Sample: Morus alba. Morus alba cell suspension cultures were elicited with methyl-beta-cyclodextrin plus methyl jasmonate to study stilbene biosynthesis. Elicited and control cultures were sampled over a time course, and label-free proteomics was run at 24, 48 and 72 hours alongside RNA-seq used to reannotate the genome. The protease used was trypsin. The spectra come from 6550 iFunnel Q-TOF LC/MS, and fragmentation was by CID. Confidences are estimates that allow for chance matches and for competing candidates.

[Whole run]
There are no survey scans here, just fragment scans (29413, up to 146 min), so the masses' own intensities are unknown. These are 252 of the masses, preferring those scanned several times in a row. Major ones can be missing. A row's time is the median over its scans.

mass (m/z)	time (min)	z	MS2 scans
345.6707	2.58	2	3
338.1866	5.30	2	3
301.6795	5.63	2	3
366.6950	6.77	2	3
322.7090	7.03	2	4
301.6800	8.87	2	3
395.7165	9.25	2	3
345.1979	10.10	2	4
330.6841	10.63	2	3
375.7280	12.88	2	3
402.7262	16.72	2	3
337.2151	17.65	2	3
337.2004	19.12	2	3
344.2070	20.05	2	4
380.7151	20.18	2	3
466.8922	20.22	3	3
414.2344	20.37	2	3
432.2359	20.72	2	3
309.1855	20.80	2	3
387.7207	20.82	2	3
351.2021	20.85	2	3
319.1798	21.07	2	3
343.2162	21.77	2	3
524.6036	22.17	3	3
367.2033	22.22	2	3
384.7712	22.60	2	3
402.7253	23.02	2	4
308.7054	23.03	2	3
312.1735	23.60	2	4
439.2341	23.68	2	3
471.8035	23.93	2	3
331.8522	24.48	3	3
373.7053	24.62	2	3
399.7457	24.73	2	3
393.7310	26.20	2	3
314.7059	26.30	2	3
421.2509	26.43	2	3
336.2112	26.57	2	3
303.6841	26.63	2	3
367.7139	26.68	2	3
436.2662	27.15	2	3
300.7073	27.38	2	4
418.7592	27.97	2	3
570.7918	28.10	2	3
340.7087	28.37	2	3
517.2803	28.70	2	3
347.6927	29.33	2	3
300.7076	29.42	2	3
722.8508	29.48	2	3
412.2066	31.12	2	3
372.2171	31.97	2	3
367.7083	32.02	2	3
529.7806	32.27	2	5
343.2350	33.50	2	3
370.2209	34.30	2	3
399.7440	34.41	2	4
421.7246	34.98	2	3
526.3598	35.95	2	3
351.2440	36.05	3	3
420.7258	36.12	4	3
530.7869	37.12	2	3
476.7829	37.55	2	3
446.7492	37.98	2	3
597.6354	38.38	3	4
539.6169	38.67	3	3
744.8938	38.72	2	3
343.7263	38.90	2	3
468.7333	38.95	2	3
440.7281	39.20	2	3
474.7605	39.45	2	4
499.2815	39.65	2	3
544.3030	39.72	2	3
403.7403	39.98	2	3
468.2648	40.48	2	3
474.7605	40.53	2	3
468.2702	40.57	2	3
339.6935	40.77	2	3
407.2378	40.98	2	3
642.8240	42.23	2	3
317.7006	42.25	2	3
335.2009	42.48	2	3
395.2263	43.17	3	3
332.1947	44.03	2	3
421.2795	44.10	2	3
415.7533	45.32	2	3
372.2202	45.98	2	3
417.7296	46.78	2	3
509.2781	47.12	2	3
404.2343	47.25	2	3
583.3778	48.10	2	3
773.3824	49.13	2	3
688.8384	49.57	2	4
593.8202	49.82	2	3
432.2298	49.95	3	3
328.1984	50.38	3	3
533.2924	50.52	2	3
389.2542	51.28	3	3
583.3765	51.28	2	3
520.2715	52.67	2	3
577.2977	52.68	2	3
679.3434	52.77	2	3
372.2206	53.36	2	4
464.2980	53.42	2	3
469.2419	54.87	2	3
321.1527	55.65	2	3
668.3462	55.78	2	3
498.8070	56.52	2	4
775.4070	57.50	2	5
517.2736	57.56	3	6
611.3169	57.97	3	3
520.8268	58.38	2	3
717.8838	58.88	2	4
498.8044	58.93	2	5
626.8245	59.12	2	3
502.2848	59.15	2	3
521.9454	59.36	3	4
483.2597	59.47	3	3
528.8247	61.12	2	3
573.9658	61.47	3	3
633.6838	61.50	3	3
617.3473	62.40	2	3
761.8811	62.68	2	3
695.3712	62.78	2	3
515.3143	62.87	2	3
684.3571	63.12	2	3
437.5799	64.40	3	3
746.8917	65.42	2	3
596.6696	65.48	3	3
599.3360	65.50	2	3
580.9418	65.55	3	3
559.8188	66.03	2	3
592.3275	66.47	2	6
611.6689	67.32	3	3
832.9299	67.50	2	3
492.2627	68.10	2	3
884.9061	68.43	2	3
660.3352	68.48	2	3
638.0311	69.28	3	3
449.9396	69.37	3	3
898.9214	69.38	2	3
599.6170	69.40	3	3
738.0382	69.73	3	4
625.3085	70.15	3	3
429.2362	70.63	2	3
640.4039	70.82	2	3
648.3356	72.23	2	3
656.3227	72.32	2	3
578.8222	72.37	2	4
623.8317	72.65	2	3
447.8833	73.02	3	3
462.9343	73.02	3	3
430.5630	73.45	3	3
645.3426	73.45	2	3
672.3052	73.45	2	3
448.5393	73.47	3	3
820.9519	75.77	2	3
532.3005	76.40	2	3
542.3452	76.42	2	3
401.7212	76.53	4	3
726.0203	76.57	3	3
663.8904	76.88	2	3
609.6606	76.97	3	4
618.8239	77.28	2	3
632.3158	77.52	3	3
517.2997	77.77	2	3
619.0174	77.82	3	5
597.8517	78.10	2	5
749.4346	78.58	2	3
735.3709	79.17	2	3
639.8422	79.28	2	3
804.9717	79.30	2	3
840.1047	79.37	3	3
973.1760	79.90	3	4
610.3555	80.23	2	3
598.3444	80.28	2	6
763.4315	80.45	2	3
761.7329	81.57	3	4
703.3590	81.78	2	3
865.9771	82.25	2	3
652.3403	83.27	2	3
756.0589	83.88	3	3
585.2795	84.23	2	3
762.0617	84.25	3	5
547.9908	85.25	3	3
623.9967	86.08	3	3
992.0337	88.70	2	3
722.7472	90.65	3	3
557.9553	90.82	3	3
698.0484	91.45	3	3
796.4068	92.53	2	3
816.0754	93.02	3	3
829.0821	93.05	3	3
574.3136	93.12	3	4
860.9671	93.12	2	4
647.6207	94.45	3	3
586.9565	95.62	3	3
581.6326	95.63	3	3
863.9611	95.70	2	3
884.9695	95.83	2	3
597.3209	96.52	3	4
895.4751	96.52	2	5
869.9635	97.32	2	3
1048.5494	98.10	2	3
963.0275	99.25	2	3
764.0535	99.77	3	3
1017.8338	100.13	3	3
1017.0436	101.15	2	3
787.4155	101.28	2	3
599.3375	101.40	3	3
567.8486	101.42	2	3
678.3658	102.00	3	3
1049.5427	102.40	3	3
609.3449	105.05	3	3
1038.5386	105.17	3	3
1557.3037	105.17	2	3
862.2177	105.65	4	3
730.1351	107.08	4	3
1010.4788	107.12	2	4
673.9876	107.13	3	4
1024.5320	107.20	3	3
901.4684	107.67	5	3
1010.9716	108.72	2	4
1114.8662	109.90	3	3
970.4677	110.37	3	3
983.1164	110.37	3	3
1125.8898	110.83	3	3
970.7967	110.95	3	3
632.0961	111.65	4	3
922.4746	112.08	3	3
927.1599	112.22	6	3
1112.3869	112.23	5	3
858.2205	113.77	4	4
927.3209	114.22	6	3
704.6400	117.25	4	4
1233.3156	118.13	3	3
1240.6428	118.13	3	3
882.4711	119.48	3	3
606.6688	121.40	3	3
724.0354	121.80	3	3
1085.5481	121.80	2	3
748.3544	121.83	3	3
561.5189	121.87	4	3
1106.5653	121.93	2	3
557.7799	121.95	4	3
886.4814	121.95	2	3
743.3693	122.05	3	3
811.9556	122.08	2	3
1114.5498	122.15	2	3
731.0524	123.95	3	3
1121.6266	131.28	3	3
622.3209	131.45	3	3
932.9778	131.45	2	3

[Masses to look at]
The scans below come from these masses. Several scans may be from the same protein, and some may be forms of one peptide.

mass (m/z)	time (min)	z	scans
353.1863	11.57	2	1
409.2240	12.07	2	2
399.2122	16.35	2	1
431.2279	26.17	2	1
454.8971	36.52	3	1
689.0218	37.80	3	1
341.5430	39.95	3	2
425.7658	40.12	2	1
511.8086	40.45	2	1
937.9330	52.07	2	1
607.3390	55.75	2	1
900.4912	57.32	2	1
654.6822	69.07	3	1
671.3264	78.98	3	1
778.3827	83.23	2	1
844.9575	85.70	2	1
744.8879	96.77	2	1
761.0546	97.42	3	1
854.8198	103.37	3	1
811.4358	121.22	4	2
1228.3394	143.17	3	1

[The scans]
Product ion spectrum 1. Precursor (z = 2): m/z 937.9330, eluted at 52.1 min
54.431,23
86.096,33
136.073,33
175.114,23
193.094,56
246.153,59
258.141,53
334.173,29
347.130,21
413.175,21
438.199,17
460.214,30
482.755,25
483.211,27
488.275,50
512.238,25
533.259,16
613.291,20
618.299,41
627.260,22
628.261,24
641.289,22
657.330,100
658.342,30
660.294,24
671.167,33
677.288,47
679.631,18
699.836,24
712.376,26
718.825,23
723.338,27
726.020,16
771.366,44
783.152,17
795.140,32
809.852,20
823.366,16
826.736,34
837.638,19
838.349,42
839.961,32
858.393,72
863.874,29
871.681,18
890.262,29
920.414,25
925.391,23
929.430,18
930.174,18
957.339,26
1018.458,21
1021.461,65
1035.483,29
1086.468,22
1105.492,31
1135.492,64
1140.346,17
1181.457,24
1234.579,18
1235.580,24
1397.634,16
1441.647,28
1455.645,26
Candidate: SLGYGYVNYSNPQDAAR (0.99)
Fragment assignments: 657.330 = y6 | 858.393 = y8 | 1021.461 = y9 | 1135.492 = y10 | 246.153 = y2 | 258.141 = b3 | 771.366 = y7 | 86.096 = imm L/I | 136.073 = imm Y | 460.214 = b5-H2O | 334.173 = internal-LGY | 1235.580 = y11 M+1 | 175.114 = y1 | 718.825 = y13-H2O^2+ | 641.289 = b6 | 1086.468 = b10-H2O | 613.291 = a6 | 1234.579 = y11 | 929.430 = precursor-NH3^2+ | 1397.634 = y12

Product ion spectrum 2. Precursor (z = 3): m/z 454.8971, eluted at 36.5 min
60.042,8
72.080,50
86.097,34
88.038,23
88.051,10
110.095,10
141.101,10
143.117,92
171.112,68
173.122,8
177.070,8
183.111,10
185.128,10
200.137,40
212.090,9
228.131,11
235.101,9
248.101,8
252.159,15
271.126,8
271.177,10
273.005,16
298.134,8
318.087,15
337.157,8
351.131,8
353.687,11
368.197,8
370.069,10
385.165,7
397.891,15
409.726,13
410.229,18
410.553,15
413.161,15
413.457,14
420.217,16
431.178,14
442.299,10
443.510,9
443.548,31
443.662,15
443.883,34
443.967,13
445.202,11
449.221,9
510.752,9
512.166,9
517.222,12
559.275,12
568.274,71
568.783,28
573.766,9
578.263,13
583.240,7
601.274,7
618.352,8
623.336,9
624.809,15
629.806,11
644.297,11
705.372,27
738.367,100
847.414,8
Candidate: NLDDSISDDKLK (0.99)
Fragment assignments: 568.274 = y10^2+ | 200.137 = a2 | 86.097 = imm L/I | 705.372 = y6 | 88.038 = imm D | 318.087 = internal-DDS | 624.809 = y11^2+ | 252.159 = y4^2+ | 409.726 = y7^2+ | 559.275 = y10-H2O^2+ | 228.131 = b2 | 449.221 = precursor-NH3^3+ | 510.752 = y9^2+ | 618.352 = y5

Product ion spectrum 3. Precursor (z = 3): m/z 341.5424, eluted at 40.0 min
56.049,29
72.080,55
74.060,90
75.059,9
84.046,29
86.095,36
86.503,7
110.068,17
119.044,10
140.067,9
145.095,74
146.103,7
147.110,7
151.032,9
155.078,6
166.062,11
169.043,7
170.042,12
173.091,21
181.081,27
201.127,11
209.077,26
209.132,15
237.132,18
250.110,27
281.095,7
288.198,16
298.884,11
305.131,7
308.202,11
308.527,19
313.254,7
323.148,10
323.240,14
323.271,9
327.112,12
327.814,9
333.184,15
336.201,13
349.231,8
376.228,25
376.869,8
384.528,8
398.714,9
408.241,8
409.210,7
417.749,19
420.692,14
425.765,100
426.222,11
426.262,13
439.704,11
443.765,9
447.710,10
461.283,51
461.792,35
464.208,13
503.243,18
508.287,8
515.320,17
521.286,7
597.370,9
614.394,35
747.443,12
Candidate: TAVHVNLIR (0.99)
Fragment assignments: 425.765 = y7^2+ | 74.060 = a1 | 145.095 = a2 | 72.080 = imm V | 461.283 = y8^2+ | 86.095 = imm L/I | 614.394 = y5 | 376.228 = y6^2+ | 173.091 = b2 | 237.132 = internal-VH | 110.068 = imm H | 515.320 = y4 | 288.198 = y2 | 336.201 = internal-VHV | 597.370 = y5-NH3 | 508.287 = b5 | 409.210 = b4 | 155.078 = b2-H2O

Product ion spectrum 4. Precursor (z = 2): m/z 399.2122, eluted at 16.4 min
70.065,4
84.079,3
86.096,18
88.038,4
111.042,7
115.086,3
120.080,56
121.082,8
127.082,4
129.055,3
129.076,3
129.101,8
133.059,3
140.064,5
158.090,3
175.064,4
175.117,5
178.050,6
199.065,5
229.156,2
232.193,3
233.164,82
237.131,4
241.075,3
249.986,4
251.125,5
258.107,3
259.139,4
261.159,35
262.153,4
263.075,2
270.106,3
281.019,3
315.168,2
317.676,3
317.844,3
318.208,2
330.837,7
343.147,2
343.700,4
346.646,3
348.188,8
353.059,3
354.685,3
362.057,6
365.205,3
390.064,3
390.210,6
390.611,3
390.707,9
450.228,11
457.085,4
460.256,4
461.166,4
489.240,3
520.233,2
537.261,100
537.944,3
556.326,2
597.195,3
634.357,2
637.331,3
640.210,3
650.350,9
Candidate: FLSSSTR (0.80); else another sequence or form (0.20)
Fragment assignments: 537.261 = y5 | 233.164 = a2 | 120.080 = imm F | 261.159 = b2 | 86.096 = imm L/I | 450.228 = y4 | 650.350 = y6 | 348.188 = b3 | 121.082 = imm F M+1 | 390.210 = precursor-H2O^2+ | 175.117 = y1 | 259.139 = y2-NH3 | 158.090 = y1-NH3 | 520.233 = y5-NH3

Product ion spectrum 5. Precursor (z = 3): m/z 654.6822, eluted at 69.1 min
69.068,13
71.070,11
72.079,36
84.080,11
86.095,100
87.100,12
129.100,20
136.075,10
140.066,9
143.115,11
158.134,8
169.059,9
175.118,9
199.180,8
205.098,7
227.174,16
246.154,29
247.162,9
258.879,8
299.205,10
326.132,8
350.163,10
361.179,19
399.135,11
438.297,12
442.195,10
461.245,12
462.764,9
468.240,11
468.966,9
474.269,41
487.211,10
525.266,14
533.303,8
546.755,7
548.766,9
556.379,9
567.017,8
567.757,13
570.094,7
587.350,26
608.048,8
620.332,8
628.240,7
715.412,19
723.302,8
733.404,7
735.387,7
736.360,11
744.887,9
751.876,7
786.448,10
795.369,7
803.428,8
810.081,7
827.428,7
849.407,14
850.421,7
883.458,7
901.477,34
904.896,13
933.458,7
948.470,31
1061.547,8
Candidate: KYGLASDNVIDAQLIDAR (0.99)
Fragment assignments: 86.095 = imm L/I | 474.269 = y4 | 72.079 = imm V | 901.477 = y8 | 948.470 = b9 | 246.154 = y2 | 587.350 = y5 | 715.412 = y6 | 361.179 = y3 | 227.174 = internal-LI | 849.407 = b8 | 87.100 = imm L/I M+1 | 84.080 = imm K-NH3 | 136.075 = imm Y | 786.448 = y7 | 175.118 = y1 | 744.887 = b14^2+ | 1061.547 = b10 | 199.180 = internal-LI-CO | 533.303 = b5 | 620.332 = b6 | 827.428 = y16-NH3^2+ | 850.421 = b16-NH3^2+ | 883.458 = y8-H2O

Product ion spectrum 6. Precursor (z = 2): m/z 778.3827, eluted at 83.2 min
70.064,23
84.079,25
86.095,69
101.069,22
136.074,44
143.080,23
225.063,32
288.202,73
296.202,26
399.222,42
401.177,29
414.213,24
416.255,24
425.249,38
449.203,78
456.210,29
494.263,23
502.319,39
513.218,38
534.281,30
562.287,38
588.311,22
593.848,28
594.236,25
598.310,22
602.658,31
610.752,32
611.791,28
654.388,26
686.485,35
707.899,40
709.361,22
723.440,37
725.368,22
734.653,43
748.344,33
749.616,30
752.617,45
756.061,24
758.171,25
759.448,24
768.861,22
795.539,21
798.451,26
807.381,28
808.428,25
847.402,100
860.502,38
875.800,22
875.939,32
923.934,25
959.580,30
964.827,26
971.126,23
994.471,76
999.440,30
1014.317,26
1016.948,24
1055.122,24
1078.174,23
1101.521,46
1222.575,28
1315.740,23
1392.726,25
Candidate: YGLDIFVC[Carbamidomethyl]GDQIR (0.99)
Fragment assignments: 847.402 = y7 | 449.203 = b4 | 994.471 = y8 | 288.202 = y2 | 86.095 = imm L/I | 136.074 = imm Y | 399.222 = internal-GLDI | 562.287 = b5 | 748.344 = y6 | 611.791 = y10^2+ | 1222.575 = y10 | 808.428 = b7 | 416.255 = y3 | 709.361 = b6 | 101.069 = imm Q | 588.311 = y5

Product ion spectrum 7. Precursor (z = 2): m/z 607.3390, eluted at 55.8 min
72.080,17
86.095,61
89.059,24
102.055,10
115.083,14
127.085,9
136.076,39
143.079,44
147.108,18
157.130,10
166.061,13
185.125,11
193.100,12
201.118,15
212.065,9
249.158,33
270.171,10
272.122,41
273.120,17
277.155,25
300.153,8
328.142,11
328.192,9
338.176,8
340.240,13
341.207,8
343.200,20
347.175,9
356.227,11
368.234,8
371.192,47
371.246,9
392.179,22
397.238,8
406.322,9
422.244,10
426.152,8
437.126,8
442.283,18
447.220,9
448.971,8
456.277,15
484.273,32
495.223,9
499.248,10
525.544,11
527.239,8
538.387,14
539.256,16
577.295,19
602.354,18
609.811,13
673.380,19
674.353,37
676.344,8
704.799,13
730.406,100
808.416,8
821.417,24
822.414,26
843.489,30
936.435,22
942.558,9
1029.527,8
Candidate: AAEVIGADGGLLK (0.90)
Fragment assignments: 730.406 = y8 | 86.095 = imm L/I | 371.192 = b4 | 143.079 = b2 | 272.122 = b3 | 484.273 = b5 | 843.489 = y9 | 673.380 = y7 | 602.354 = y6 | 72.080 = imm V | 456.277 = a5 | 422.244 = y9^2+ | 102.055 = imm E | 942.558 = y10 | 328.192 = y7-H2O^2+ | 300.153 = internal-AEV

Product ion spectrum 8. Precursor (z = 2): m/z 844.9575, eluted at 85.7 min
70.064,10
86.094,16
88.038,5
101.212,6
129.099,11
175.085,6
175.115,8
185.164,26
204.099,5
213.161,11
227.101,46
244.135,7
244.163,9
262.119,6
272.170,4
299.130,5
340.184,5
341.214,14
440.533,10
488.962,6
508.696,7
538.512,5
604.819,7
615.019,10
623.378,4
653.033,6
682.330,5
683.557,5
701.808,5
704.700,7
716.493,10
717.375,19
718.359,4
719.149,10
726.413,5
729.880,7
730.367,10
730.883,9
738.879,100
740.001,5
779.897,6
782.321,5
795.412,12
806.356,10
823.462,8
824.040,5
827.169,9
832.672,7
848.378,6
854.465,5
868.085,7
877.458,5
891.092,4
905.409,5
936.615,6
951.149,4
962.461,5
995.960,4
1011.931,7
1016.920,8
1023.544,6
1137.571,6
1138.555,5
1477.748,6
Candidate: no confident match

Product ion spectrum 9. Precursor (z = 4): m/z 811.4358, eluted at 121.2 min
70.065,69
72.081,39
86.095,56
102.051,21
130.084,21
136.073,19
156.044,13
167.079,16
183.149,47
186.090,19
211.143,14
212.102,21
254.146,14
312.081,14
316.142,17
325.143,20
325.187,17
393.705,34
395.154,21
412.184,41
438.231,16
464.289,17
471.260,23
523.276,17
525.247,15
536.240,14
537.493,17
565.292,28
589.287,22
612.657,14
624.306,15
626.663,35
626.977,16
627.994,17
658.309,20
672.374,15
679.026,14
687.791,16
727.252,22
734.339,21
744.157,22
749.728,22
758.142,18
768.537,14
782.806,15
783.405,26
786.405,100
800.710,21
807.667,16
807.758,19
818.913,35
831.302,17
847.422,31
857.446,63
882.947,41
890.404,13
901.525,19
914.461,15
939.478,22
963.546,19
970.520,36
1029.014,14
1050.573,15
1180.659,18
Candidate: NPEALVLEAIHSAGYAGALANPLLAPESAINR (0.90)
Fragment assignments: 786.405 = y7 | 70.065 = imm P | 857.446 = y8 | 86.095 = imm L/I | 183.149 = internal-PL-CO | 882.947 = b18^2+ | 412.184 = b4 | 72.081 = imm V | 970.520 = y9 | 818.913 = b16^2+ | 393.705 = y7^2+ | 847.422 = b17^2+ | 783.405 = b15^2+ | 939.478 = b19^2+ | 212.102 = b2 | 395.154 = b4-NH3 | 136.073 = imm Y | 1180.659 = y11 | 325.187 = internal-NPL | 1050.573 = b10 | 211.143 = internal-PL

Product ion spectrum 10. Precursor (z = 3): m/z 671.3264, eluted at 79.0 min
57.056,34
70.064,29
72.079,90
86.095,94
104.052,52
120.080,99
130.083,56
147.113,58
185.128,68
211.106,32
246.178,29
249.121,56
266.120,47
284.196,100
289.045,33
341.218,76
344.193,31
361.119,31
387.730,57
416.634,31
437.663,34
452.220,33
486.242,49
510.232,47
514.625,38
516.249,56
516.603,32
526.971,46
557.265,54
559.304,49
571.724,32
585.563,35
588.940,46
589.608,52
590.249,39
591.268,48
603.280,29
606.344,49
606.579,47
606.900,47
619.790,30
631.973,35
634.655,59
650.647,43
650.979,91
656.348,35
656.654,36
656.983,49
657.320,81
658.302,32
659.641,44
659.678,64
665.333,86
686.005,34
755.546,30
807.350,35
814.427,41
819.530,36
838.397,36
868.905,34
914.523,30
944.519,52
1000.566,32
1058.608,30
Candidate: no confident match

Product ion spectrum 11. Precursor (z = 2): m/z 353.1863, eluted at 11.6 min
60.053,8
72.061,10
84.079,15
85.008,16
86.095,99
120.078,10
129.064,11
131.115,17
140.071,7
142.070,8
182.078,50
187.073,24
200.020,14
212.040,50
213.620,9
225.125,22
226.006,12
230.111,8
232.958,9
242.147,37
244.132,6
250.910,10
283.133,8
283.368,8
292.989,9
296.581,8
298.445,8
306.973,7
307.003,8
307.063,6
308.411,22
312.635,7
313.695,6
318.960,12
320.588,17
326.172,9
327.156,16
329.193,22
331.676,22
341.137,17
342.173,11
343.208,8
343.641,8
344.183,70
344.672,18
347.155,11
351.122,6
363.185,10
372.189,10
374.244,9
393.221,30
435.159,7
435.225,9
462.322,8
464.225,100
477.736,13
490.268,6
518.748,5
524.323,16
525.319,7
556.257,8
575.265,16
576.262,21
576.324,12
Candidate: not identified

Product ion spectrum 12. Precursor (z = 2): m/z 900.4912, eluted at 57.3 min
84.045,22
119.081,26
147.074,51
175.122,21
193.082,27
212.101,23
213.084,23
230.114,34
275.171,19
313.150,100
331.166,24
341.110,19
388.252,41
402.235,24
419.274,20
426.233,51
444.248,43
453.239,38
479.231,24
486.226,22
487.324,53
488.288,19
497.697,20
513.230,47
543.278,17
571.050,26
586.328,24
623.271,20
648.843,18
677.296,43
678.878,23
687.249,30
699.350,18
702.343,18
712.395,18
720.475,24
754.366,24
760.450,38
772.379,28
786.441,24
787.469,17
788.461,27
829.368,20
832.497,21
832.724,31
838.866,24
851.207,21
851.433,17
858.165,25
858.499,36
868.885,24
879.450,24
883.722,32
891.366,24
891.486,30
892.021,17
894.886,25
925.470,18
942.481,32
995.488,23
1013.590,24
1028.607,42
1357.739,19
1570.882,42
Candidate: TQTIEQAGLANSVVIQK (0.90)
Fragment assignments: 313.150 = b3-H2O | 487.324 = y4 | 426.233 = b4-H2O | 444.248 = b4 | 1028.607 = y10 | 1570.882 = y15 | 388.252 = y3 | 858.499 = y8 | 230.114 = b2 | 942.481 = b9 | 891.486 = precursor-H2O^2+ | 772.379 = b7 | 331.166 = b3 | 754.366 = b7-H2O | 213.084 = b2-NH3 | 678.878 = y13^2+ | 212.101 = b2-H2O | 84.045 = imm E-H2O | 275.171 = y2 | 925.470 = b9-NH3 | 787.469 = y7

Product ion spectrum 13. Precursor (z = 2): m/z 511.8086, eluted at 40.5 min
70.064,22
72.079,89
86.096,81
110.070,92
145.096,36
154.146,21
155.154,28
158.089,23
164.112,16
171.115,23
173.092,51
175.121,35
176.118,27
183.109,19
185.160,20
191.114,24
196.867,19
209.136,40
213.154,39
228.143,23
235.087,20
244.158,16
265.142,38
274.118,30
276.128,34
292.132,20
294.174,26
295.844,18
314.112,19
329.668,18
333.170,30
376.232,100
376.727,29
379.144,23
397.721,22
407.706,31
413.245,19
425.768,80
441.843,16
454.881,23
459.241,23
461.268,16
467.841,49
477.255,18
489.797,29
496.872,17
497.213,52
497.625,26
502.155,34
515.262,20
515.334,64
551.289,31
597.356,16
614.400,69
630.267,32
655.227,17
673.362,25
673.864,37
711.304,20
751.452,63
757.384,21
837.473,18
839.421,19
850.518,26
The same neutral mass as scan 3, at another charge. Shared peaks include that scan's b2, y5, y6^2+ and y7^2+.
Candidate: TAVHVNLIR (0.98)
Fragment assignments: 376.232 = y6^2+ | 110.070 = imm H | 72.079 = imm V | 86.096 = imm L/I | 425.768 = y7^2+ | 614.400 = y5 | 515.334 = y4 | 751.452 = y6 | 173.092 = b2 | 145.096 = a2 | 175.121 = y1 | 850.518 = y7 | 158.089 = y1-NH3

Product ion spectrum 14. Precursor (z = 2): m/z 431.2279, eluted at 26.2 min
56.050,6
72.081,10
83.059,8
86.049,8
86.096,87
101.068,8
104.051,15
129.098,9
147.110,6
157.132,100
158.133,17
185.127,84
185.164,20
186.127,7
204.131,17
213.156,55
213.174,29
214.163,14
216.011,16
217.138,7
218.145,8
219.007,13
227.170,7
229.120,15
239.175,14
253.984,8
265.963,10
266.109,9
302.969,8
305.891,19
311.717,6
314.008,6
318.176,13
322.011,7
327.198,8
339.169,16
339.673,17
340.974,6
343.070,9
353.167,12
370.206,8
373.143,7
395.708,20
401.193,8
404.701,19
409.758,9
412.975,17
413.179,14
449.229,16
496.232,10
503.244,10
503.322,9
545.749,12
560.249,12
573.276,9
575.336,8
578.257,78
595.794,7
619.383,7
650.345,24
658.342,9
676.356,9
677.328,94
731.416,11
Candidate: ALVEMNGK (0.98)
Fragment assignments: 157.132 = a2 | 677.328 = y6 | 86.096 = imm L/I | 185.127 = b2 | 578.257 = y5 | 395.708 = y7^2+ | 204.131 = y2 | 339.169 = y6^2+ | 104.051 = imm M | 318.176 = y3 | 560.249 = y5-H2O | 72.081 = imm V | 147.110 = y1

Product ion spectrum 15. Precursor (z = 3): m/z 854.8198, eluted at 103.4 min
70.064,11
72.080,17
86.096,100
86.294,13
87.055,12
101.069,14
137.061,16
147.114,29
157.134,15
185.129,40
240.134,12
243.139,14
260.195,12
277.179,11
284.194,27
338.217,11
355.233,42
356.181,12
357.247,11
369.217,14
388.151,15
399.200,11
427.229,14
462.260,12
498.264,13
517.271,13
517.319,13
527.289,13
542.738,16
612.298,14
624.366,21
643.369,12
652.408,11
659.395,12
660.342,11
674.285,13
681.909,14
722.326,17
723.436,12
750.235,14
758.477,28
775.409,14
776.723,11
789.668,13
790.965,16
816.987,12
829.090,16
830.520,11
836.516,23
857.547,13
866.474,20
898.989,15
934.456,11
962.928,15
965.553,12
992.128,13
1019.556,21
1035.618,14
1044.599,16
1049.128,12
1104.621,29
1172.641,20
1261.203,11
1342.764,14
Candidate: ALVAPASLIAQNAGIEGEVVVEK[Carbamyl]IK (0.80); else ALVAPASLIAQNAGIEGEVVVEKIK[Carbamyl] (0.05); else another sequence or form (0.15)
Fragment assignments, taking the likeliest candidate: 86.096 = imm L/I | 355.233 = b4 | 185.129 = b2 | 1104.621 = y21^2+ | 147.114 = y1 | 758.477 = y6 | 284.194 = b3 | 836.516 = b9 | 1172.641 = y10 | 72.080 = imm V | 157.134 = a2 | 1035.618 = b11 | 427.229 = internal-IAQN | 1342.764 = y12 | 101.069 = imm Q | 857.547 = y7 | 723.436 = b8 | 240.134 = internal-APA | 260.195 = y2 | 643.369 = y11^2+ | 87.055 = imm N | 70.064 = imm P

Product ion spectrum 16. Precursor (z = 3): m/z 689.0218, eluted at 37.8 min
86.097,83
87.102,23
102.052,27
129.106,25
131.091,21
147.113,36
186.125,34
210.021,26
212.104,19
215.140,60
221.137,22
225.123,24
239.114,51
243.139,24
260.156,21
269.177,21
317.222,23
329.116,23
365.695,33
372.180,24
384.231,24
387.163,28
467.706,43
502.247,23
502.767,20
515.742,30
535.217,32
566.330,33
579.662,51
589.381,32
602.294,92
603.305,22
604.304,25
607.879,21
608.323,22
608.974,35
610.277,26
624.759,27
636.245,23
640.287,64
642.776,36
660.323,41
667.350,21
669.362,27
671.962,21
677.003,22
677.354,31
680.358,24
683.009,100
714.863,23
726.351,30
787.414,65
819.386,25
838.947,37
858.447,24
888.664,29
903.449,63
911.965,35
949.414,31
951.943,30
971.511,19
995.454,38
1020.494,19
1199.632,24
Candidate: ELEQQTHEVLAGKPPTC[Carbamidomethyl]K (0.99)
Fragment assignments: 683.009 = precursor-H2O^3+ | 602.294 = y5 | 86.097 = imm L/I | 787.414 = y7 | 903.449 = y16-NH3^2+ | 215.140 = a2 | 995.454 = b8 | 147.113 = y1 | 911.965 = y16^2+ | 365.695 = y6^2+ | 610.277 = b5-H2O | 604.304 = b10^2+ | 858.447 = y8 | 225.123 = b2-H2O | 1199.632 = y11 | 372.180 = b3

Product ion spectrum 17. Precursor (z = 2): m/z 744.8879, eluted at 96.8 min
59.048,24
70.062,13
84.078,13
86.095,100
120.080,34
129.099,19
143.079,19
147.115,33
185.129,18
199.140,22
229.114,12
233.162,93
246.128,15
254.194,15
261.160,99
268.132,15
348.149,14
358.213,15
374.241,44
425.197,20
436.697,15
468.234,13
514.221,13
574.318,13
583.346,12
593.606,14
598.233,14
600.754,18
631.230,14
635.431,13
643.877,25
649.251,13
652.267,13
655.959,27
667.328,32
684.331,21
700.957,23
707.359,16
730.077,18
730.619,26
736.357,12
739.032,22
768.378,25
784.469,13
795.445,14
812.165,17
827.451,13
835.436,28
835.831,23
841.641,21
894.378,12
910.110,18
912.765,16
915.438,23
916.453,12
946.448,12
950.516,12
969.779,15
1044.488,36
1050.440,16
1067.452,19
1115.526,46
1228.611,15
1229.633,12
Candidate: FLLAEFTYDLEK (0.99)
Fragment assignments: 86.095 = imm L/I | 261.160 = b2 | 233.162 = a2 | 1115.526 = y9 | 374.241 = b3 | 1044.488 = y8 | 120.080 = imm F | 147.115 = y1 | 667.328 = y5 | 768.378 = y6 | 915.438 = y7 | 185.129 = internal-LA | 1228.611 = y10 | 574.318 = b5

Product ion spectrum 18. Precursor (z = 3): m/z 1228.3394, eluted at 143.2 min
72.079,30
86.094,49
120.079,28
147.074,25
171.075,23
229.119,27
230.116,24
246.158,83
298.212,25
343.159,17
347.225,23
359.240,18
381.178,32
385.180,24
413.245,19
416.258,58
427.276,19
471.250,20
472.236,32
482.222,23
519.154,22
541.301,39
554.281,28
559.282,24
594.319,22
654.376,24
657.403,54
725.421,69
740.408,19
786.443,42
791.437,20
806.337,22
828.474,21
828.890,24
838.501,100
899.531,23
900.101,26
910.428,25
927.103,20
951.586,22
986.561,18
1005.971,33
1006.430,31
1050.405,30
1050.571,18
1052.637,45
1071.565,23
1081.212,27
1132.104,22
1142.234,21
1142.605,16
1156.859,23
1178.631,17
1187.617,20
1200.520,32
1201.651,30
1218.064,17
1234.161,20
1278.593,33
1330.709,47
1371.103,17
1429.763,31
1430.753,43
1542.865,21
Candidate: unknown

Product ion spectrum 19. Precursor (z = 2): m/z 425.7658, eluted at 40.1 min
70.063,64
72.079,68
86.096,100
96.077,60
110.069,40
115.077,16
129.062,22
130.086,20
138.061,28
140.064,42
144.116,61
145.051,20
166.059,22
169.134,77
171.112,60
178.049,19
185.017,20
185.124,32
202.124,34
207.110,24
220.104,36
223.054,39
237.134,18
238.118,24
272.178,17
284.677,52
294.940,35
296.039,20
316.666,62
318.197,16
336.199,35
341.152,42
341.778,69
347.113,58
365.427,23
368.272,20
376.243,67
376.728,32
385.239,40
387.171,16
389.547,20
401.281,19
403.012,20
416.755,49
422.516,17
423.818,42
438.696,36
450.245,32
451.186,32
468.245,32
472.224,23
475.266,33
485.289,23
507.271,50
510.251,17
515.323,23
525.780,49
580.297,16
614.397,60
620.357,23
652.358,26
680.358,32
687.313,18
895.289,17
Candidate: unassigned

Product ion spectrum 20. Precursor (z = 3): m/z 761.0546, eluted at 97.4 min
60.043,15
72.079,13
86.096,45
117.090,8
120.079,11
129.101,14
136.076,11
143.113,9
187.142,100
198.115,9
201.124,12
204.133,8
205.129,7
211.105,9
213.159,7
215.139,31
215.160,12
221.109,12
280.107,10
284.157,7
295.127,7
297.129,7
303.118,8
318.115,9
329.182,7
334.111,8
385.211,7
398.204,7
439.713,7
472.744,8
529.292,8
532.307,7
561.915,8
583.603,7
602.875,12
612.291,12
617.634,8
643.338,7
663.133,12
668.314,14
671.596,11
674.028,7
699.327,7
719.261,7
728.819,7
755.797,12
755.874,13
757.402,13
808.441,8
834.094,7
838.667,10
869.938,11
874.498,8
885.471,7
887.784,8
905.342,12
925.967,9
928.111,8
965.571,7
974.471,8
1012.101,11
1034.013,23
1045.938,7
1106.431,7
Candidate: TLSELNITSVPTFHFFQN[Deamidated]GK (0.45); else TLSELNITSVPTFHFFQ[Deamidated]NGK (0.05); else another sequence or form (0.50)
Fragment assignments, taking the likeliest candidate: 187.142 = a2 | 86.096 = imm L/I | 215.139 = b2 | 1034.013 = y18^2+ | 60.043 = imm S | 129.101 = y1-H2O | 72.079 = imm V | 755.874 = y13^2+ | 612.291 = y10^2+ | 120.079 = imm F | 925.967 = y16^2+ | 204.133 = y2 | 284.157 = b3-H2O | 439.713 = y7^2+ | 329.182 = internal-NIT

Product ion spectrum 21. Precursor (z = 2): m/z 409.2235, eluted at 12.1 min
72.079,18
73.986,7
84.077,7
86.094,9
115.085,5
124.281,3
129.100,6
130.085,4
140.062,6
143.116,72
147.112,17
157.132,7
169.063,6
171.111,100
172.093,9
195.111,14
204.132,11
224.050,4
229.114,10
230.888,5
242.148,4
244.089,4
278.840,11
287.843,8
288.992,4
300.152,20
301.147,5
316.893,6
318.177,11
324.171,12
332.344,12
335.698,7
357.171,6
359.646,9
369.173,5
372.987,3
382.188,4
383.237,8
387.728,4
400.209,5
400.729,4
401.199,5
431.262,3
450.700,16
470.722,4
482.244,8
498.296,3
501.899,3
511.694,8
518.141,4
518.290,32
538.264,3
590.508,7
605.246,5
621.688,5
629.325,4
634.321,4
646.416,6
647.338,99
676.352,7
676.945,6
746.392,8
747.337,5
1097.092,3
Candidate: AVESLNGK (0.99)
Fragment assignments: 171.111 = b2 | 647.338 = y6 | 143.116 = a2 | 518.290 = y5 | 300.152 = b3 | 72.079 = imm V | 147.112 = y1 | 324.171 = y6^2+ | 204.132 = y2 | 318.177 = y3 | 86.094 = imm L/I | 746.392 = y7 | 129.100 = y1-H2O | 400.209 = precursor-H2O^2+ | 369.173 = b4-H2O | 301.147 = y3-NH3 | 130.085 = y1-NH3 | 629.325 = y6-H2O | 431.262 = y4

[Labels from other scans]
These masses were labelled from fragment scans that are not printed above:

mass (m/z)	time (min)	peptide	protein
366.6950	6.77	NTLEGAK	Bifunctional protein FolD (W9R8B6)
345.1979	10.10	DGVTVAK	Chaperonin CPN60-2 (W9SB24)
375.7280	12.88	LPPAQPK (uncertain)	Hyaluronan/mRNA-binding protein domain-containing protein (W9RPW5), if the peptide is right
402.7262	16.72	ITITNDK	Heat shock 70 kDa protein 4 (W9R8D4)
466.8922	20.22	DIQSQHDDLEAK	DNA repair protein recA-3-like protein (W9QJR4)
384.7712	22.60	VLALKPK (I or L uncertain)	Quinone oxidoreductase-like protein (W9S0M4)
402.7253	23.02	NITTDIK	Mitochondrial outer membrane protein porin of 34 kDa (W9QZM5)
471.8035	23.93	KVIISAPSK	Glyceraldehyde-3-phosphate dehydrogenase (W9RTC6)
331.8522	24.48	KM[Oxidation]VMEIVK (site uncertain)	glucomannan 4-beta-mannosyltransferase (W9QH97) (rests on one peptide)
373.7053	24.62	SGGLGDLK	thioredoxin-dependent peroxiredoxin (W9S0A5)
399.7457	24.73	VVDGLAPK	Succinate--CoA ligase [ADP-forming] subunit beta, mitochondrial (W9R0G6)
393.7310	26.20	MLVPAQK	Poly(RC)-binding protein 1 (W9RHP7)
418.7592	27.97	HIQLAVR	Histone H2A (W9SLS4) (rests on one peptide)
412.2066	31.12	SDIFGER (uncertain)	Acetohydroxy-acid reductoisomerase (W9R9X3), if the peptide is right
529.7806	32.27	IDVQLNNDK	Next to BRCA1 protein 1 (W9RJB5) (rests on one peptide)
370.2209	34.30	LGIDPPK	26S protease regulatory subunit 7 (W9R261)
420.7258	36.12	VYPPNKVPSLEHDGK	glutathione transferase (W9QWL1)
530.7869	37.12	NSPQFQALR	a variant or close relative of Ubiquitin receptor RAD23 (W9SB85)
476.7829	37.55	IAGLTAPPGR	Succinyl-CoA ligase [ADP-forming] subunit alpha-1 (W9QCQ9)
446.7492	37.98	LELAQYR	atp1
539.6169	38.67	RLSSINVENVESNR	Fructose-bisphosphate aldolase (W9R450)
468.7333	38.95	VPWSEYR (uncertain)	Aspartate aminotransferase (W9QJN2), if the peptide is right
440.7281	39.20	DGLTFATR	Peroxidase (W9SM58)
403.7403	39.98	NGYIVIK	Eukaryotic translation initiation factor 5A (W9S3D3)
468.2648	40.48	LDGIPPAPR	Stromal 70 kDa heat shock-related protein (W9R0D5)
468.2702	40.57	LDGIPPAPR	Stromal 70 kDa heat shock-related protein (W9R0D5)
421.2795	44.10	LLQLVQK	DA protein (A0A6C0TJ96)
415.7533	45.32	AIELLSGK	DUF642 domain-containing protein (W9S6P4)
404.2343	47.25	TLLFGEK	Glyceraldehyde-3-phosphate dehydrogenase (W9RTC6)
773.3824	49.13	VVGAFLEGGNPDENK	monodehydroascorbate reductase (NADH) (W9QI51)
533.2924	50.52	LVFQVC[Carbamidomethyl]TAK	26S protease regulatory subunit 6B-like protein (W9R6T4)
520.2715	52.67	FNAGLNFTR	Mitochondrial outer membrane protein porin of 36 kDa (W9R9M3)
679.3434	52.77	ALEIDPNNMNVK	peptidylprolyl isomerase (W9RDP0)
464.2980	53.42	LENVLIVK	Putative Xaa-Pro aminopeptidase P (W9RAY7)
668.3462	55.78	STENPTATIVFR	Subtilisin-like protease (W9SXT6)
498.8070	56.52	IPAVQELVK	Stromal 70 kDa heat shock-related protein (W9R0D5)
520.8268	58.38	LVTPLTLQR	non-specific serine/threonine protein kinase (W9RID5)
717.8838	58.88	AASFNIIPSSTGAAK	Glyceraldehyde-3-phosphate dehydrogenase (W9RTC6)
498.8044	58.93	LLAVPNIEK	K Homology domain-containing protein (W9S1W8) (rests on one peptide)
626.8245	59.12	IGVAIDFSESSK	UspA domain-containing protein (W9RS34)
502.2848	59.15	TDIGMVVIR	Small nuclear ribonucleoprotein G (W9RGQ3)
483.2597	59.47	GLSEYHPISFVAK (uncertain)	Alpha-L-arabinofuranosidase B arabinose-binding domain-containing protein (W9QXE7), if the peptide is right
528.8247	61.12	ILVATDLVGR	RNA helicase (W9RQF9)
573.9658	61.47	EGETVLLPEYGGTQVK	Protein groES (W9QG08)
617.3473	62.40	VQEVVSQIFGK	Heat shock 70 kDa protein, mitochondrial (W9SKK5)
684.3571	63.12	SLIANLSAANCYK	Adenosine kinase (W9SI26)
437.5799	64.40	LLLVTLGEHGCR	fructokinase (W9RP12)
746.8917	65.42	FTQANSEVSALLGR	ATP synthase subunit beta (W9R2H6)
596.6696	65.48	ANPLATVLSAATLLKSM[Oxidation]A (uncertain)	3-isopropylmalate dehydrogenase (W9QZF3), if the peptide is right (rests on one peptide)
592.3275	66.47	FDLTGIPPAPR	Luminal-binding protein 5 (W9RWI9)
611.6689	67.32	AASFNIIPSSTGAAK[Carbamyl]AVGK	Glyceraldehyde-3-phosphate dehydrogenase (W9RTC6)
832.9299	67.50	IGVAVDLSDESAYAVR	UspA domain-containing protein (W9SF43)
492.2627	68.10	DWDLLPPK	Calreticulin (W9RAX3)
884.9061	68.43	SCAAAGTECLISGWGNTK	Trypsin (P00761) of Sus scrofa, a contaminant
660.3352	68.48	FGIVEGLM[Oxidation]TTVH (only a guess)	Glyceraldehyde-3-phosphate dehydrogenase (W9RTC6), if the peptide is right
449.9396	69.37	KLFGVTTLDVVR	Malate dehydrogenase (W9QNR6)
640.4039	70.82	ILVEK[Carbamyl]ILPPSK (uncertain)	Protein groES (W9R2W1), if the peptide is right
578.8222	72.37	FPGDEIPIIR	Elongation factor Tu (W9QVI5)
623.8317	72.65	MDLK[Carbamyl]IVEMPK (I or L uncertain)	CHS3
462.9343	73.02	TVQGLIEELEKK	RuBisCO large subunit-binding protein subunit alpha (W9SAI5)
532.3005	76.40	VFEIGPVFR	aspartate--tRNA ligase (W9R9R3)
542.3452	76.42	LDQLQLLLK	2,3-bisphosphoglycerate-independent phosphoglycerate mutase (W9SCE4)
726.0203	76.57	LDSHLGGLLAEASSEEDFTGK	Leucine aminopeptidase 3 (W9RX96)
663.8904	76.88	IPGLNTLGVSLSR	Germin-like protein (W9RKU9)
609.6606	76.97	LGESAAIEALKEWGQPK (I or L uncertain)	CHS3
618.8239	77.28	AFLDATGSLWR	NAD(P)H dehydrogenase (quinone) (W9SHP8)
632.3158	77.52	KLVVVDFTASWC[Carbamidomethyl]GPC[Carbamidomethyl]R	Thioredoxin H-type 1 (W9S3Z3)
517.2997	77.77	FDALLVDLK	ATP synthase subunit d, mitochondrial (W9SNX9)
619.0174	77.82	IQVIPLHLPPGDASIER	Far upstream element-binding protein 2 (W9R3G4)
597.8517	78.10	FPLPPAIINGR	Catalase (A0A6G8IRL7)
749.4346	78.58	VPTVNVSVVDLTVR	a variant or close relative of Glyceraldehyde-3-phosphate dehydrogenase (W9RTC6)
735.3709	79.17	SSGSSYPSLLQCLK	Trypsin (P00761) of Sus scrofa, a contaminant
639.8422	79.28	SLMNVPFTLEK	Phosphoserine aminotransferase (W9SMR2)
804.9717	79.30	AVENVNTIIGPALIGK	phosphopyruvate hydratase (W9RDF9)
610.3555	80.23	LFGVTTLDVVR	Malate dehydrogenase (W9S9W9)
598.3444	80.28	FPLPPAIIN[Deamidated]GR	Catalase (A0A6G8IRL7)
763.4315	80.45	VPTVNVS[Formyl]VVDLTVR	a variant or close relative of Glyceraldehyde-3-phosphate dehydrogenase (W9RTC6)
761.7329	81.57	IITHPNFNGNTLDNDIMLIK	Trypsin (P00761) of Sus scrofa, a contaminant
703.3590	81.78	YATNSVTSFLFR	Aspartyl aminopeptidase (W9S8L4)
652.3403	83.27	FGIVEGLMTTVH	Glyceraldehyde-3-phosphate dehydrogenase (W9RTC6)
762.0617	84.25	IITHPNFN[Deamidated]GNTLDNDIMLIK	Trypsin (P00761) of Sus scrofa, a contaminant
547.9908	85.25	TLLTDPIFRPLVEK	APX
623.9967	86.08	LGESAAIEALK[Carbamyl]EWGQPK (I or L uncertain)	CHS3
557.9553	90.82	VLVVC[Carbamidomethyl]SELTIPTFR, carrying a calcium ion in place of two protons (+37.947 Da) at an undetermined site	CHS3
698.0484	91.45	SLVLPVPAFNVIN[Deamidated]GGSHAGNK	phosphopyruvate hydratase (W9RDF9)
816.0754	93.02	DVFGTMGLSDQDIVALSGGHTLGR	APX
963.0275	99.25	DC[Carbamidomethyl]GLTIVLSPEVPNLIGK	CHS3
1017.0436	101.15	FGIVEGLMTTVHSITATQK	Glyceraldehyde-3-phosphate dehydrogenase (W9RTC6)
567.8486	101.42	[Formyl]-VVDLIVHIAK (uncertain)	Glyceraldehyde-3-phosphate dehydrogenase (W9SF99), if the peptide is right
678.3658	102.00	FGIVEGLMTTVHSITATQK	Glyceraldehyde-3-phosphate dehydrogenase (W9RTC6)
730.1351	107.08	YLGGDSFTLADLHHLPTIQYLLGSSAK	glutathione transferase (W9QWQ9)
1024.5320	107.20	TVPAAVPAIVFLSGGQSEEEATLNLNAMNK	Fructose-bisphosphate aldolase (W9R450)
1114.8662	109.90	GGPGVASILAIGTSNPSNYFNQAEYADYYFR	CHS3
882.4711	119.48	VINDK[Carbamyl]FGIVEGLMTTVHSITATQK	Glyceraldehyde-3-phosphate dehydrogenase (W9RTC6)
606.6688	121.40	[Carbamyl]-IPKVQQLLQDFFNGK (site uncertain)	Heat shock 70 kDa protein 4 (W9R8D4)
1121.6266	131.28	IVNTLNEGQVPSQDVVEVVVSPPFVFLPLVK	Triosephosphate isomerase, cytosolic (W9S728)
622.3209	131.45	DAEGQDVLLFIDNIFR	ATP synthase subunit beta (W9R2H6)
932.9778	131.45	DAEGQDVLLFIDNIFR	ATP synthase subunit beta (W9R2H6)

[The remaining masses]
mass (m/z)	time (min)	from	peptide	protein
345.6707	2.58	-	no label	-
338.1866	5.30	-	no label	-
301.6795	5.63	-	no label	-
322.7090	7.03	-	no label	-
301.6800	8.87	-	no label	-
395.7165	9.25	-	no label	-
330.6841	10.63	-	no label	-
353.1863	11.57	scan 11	no label	-
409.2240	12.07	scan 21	AVESLNGK	Polyadenylate-binding protein (W9RY32)
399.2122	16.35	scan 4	FLSSSTR (uncertain)	DA protein (A0A6C0TJ96), if the peptide is right
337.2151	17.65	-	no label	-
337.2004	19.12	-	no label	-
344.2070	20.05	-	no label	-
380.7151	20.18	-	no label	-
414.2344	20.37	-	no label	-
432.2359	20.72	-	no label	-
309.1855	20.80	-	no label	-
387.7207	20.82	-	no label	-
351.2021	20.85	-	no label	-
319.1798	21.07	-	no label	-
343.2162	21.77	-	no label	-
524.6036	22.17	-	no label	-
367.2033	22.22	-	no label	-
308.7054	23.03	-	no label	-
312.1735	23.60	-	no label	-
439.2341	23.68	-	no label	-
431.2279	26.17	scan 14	ALVEMNGK	Polyadenylate-binding protein (W9RY32)
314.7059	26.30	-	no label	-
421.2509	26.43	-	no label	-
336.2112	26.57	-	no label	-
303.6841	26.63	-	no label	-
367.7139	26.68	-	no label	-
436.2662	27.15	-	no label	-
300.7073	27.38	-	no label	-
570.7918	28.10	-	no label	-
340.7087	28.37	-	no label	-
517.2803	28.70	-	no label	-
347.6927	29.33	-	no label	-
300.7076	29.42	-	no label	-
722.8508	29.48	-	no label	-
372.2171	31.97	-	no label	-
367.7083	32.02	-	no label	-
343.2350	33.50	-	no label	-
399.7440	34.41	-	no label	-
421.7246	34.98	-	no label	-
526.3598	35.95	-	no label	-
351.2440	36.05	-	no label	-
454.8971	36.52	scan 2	NLDDSISDDKLK	Polyadenylate-binding protein (W9RY32)
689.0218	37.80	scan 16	ELEQQTHEVLAGKPPTC[Carbamidomethyl]K	aspartate-semialdehyde dehydrogenase (W9R0S2)
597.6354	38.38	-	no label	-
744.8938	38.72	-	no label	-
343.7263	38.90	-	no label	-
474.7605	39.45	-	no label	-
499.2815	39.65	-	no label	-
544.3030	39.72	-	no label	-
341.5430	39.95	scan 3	TAVHVNLIR	UBA and UBX domain-containing protein (W9RY20)
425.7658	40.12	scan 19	no label	-
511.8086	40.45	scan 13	TAVHVNLIR	UBA and UBX domain-containing protein (W9RY20)
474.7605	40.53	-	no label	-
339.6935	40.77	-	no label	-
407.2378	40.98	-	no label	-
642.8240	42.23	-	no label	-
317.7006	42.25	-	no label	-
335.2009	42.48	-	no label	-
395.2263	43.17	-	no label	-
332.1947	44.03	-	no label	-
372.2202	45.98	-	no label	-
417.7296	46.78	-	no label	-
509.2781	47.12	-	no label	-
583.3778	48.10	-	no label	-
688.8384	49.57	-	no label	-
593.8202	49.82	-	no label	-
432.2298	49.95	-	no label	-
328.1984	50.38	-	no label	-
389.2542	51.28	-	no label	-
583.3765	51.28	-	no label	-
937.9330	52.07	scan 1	SLGYGYVNYSNPQDAAR	Polyadenylate-binding protein (W9RY32)
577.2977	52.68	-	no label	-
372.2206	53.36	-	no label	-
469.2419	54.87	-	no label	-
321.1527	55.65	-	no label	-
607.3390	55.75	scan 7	AAEVIGADGGLLK	Thioredoxin O1 (W9R4T1)
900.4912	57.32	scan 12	TQTIEQAGLANSVVIQK	UBA and UBX domain-containing protein (W9RY20)
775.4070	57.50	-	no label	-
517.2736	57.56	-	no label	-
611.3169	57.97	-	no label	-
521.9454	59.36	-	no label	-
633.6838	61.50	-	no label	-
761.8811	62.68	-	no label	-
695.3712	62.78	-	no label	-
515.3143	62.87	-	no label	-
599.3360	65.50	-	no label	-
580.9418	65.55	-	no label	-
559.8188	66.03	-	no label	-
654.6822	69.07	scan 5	KYGLASDNVIDAQLIDAR	DA protein (A0A6C0TJ96)
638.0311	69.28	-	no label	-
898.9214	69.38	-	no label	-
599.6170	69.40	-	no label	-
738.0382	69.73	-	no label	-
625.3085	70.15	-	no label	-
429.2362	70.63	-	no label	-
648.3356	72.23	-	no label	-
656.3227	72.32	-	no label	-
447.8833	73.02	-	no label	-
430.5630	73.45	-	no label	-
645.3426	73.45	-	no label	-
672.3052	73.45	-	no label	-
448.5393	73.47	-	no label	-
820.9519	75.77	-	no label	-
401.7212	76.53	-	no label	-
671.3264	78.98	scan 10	no label	-
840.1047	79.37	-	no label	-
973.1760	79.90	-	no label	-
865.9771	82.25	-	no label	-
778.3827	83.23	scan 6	YGLDIFVC[Carbamidomethyl]GDQIR	aspartate-semialdehyde dehydrogenase (W9R0S2)
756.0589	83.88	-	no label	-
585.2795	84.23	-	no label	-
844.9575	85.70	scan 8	no label	-
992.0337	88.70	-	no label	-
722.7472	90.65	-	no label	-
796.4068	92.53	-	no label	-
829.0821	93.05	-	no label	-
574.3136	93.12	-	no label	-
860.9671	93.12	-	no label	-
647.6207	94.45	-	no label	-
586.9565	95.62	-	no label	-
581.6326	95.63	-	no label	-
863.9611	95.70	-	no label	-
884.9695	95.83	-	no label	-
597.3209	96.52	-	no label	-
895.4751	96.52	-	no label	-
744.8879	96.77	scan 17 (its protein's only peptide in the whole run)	FLLAEFTYDLEK	SUN domain-containing protein (W9R9S3) (rests on one peptide)
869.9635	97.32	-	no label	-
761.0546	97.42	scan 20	TLSELNITSVPTFHFFQN[Deamidated]GK (only a guess)	Thioredoxin O1 (W9R4T1), if the peptide is right
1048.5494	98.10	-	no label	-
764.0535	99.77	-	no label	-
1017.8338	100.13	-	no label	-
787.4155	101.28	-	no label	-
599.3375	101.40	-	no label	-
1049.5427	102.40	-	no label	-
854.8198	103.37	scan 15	ALVAPASLIAQNAGIEGEVVVEK[Carbamyl]IK (site uncertain)	RuBisCO large subunit-binding protein subunit alpha (W9SAI5)
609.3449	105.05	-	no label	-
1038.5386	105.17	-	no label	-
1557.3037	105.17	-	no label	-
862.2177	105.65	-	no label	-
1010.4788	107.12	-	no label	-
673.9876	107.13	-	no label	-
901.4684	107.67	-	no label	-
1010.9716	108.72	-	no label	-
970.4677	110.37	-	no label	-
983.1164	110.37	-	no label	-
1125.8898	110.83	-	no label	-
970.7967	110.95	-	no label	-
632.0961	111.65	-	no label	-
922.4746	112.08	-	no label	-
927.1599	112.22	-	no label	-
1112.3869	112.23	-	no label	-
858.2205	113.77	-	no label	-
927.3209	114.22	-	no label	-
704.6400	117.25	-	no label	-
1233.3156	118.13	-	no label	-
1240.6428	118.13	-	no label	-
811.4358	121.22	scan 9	NPEALVLEAIHSAGYAGALANPLLAPESAINR	a-MPP
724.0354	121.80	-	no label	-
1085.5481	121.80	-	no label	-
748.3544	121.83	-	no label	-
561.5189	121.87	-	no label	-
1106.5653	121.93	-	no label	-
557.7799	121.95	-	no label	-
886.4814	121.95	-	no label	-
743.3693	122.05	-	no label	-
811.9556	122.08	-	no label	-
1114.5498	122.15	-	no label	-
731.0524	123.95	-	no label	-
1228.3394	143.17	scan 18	no label	-

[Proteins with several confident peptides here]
- Scans 1, 2, 14 and 21: 4 peptides of Polyadenylate-binding protein (L484_027495, W9RY32, Morus notabilis). These scans cover residues 70-86, 265-272, 318-329 and 368-375 of its 651 residues.
- Scans 3, 12 and 13: 2 peptides of UBA and UBX domain-containing protein (L484_014152, W9RY20, Morus notabilis). These scans cover residues 161-169 and 280-296 of its 297 residues.
- Scans 6 and 16: 2 peptides of aspartate-semialdehyde dehydrogenase (L484_005522, W9R0S2, Morus notabilis). These scans cover residues 210-227 and 349-361 of its 376 residues.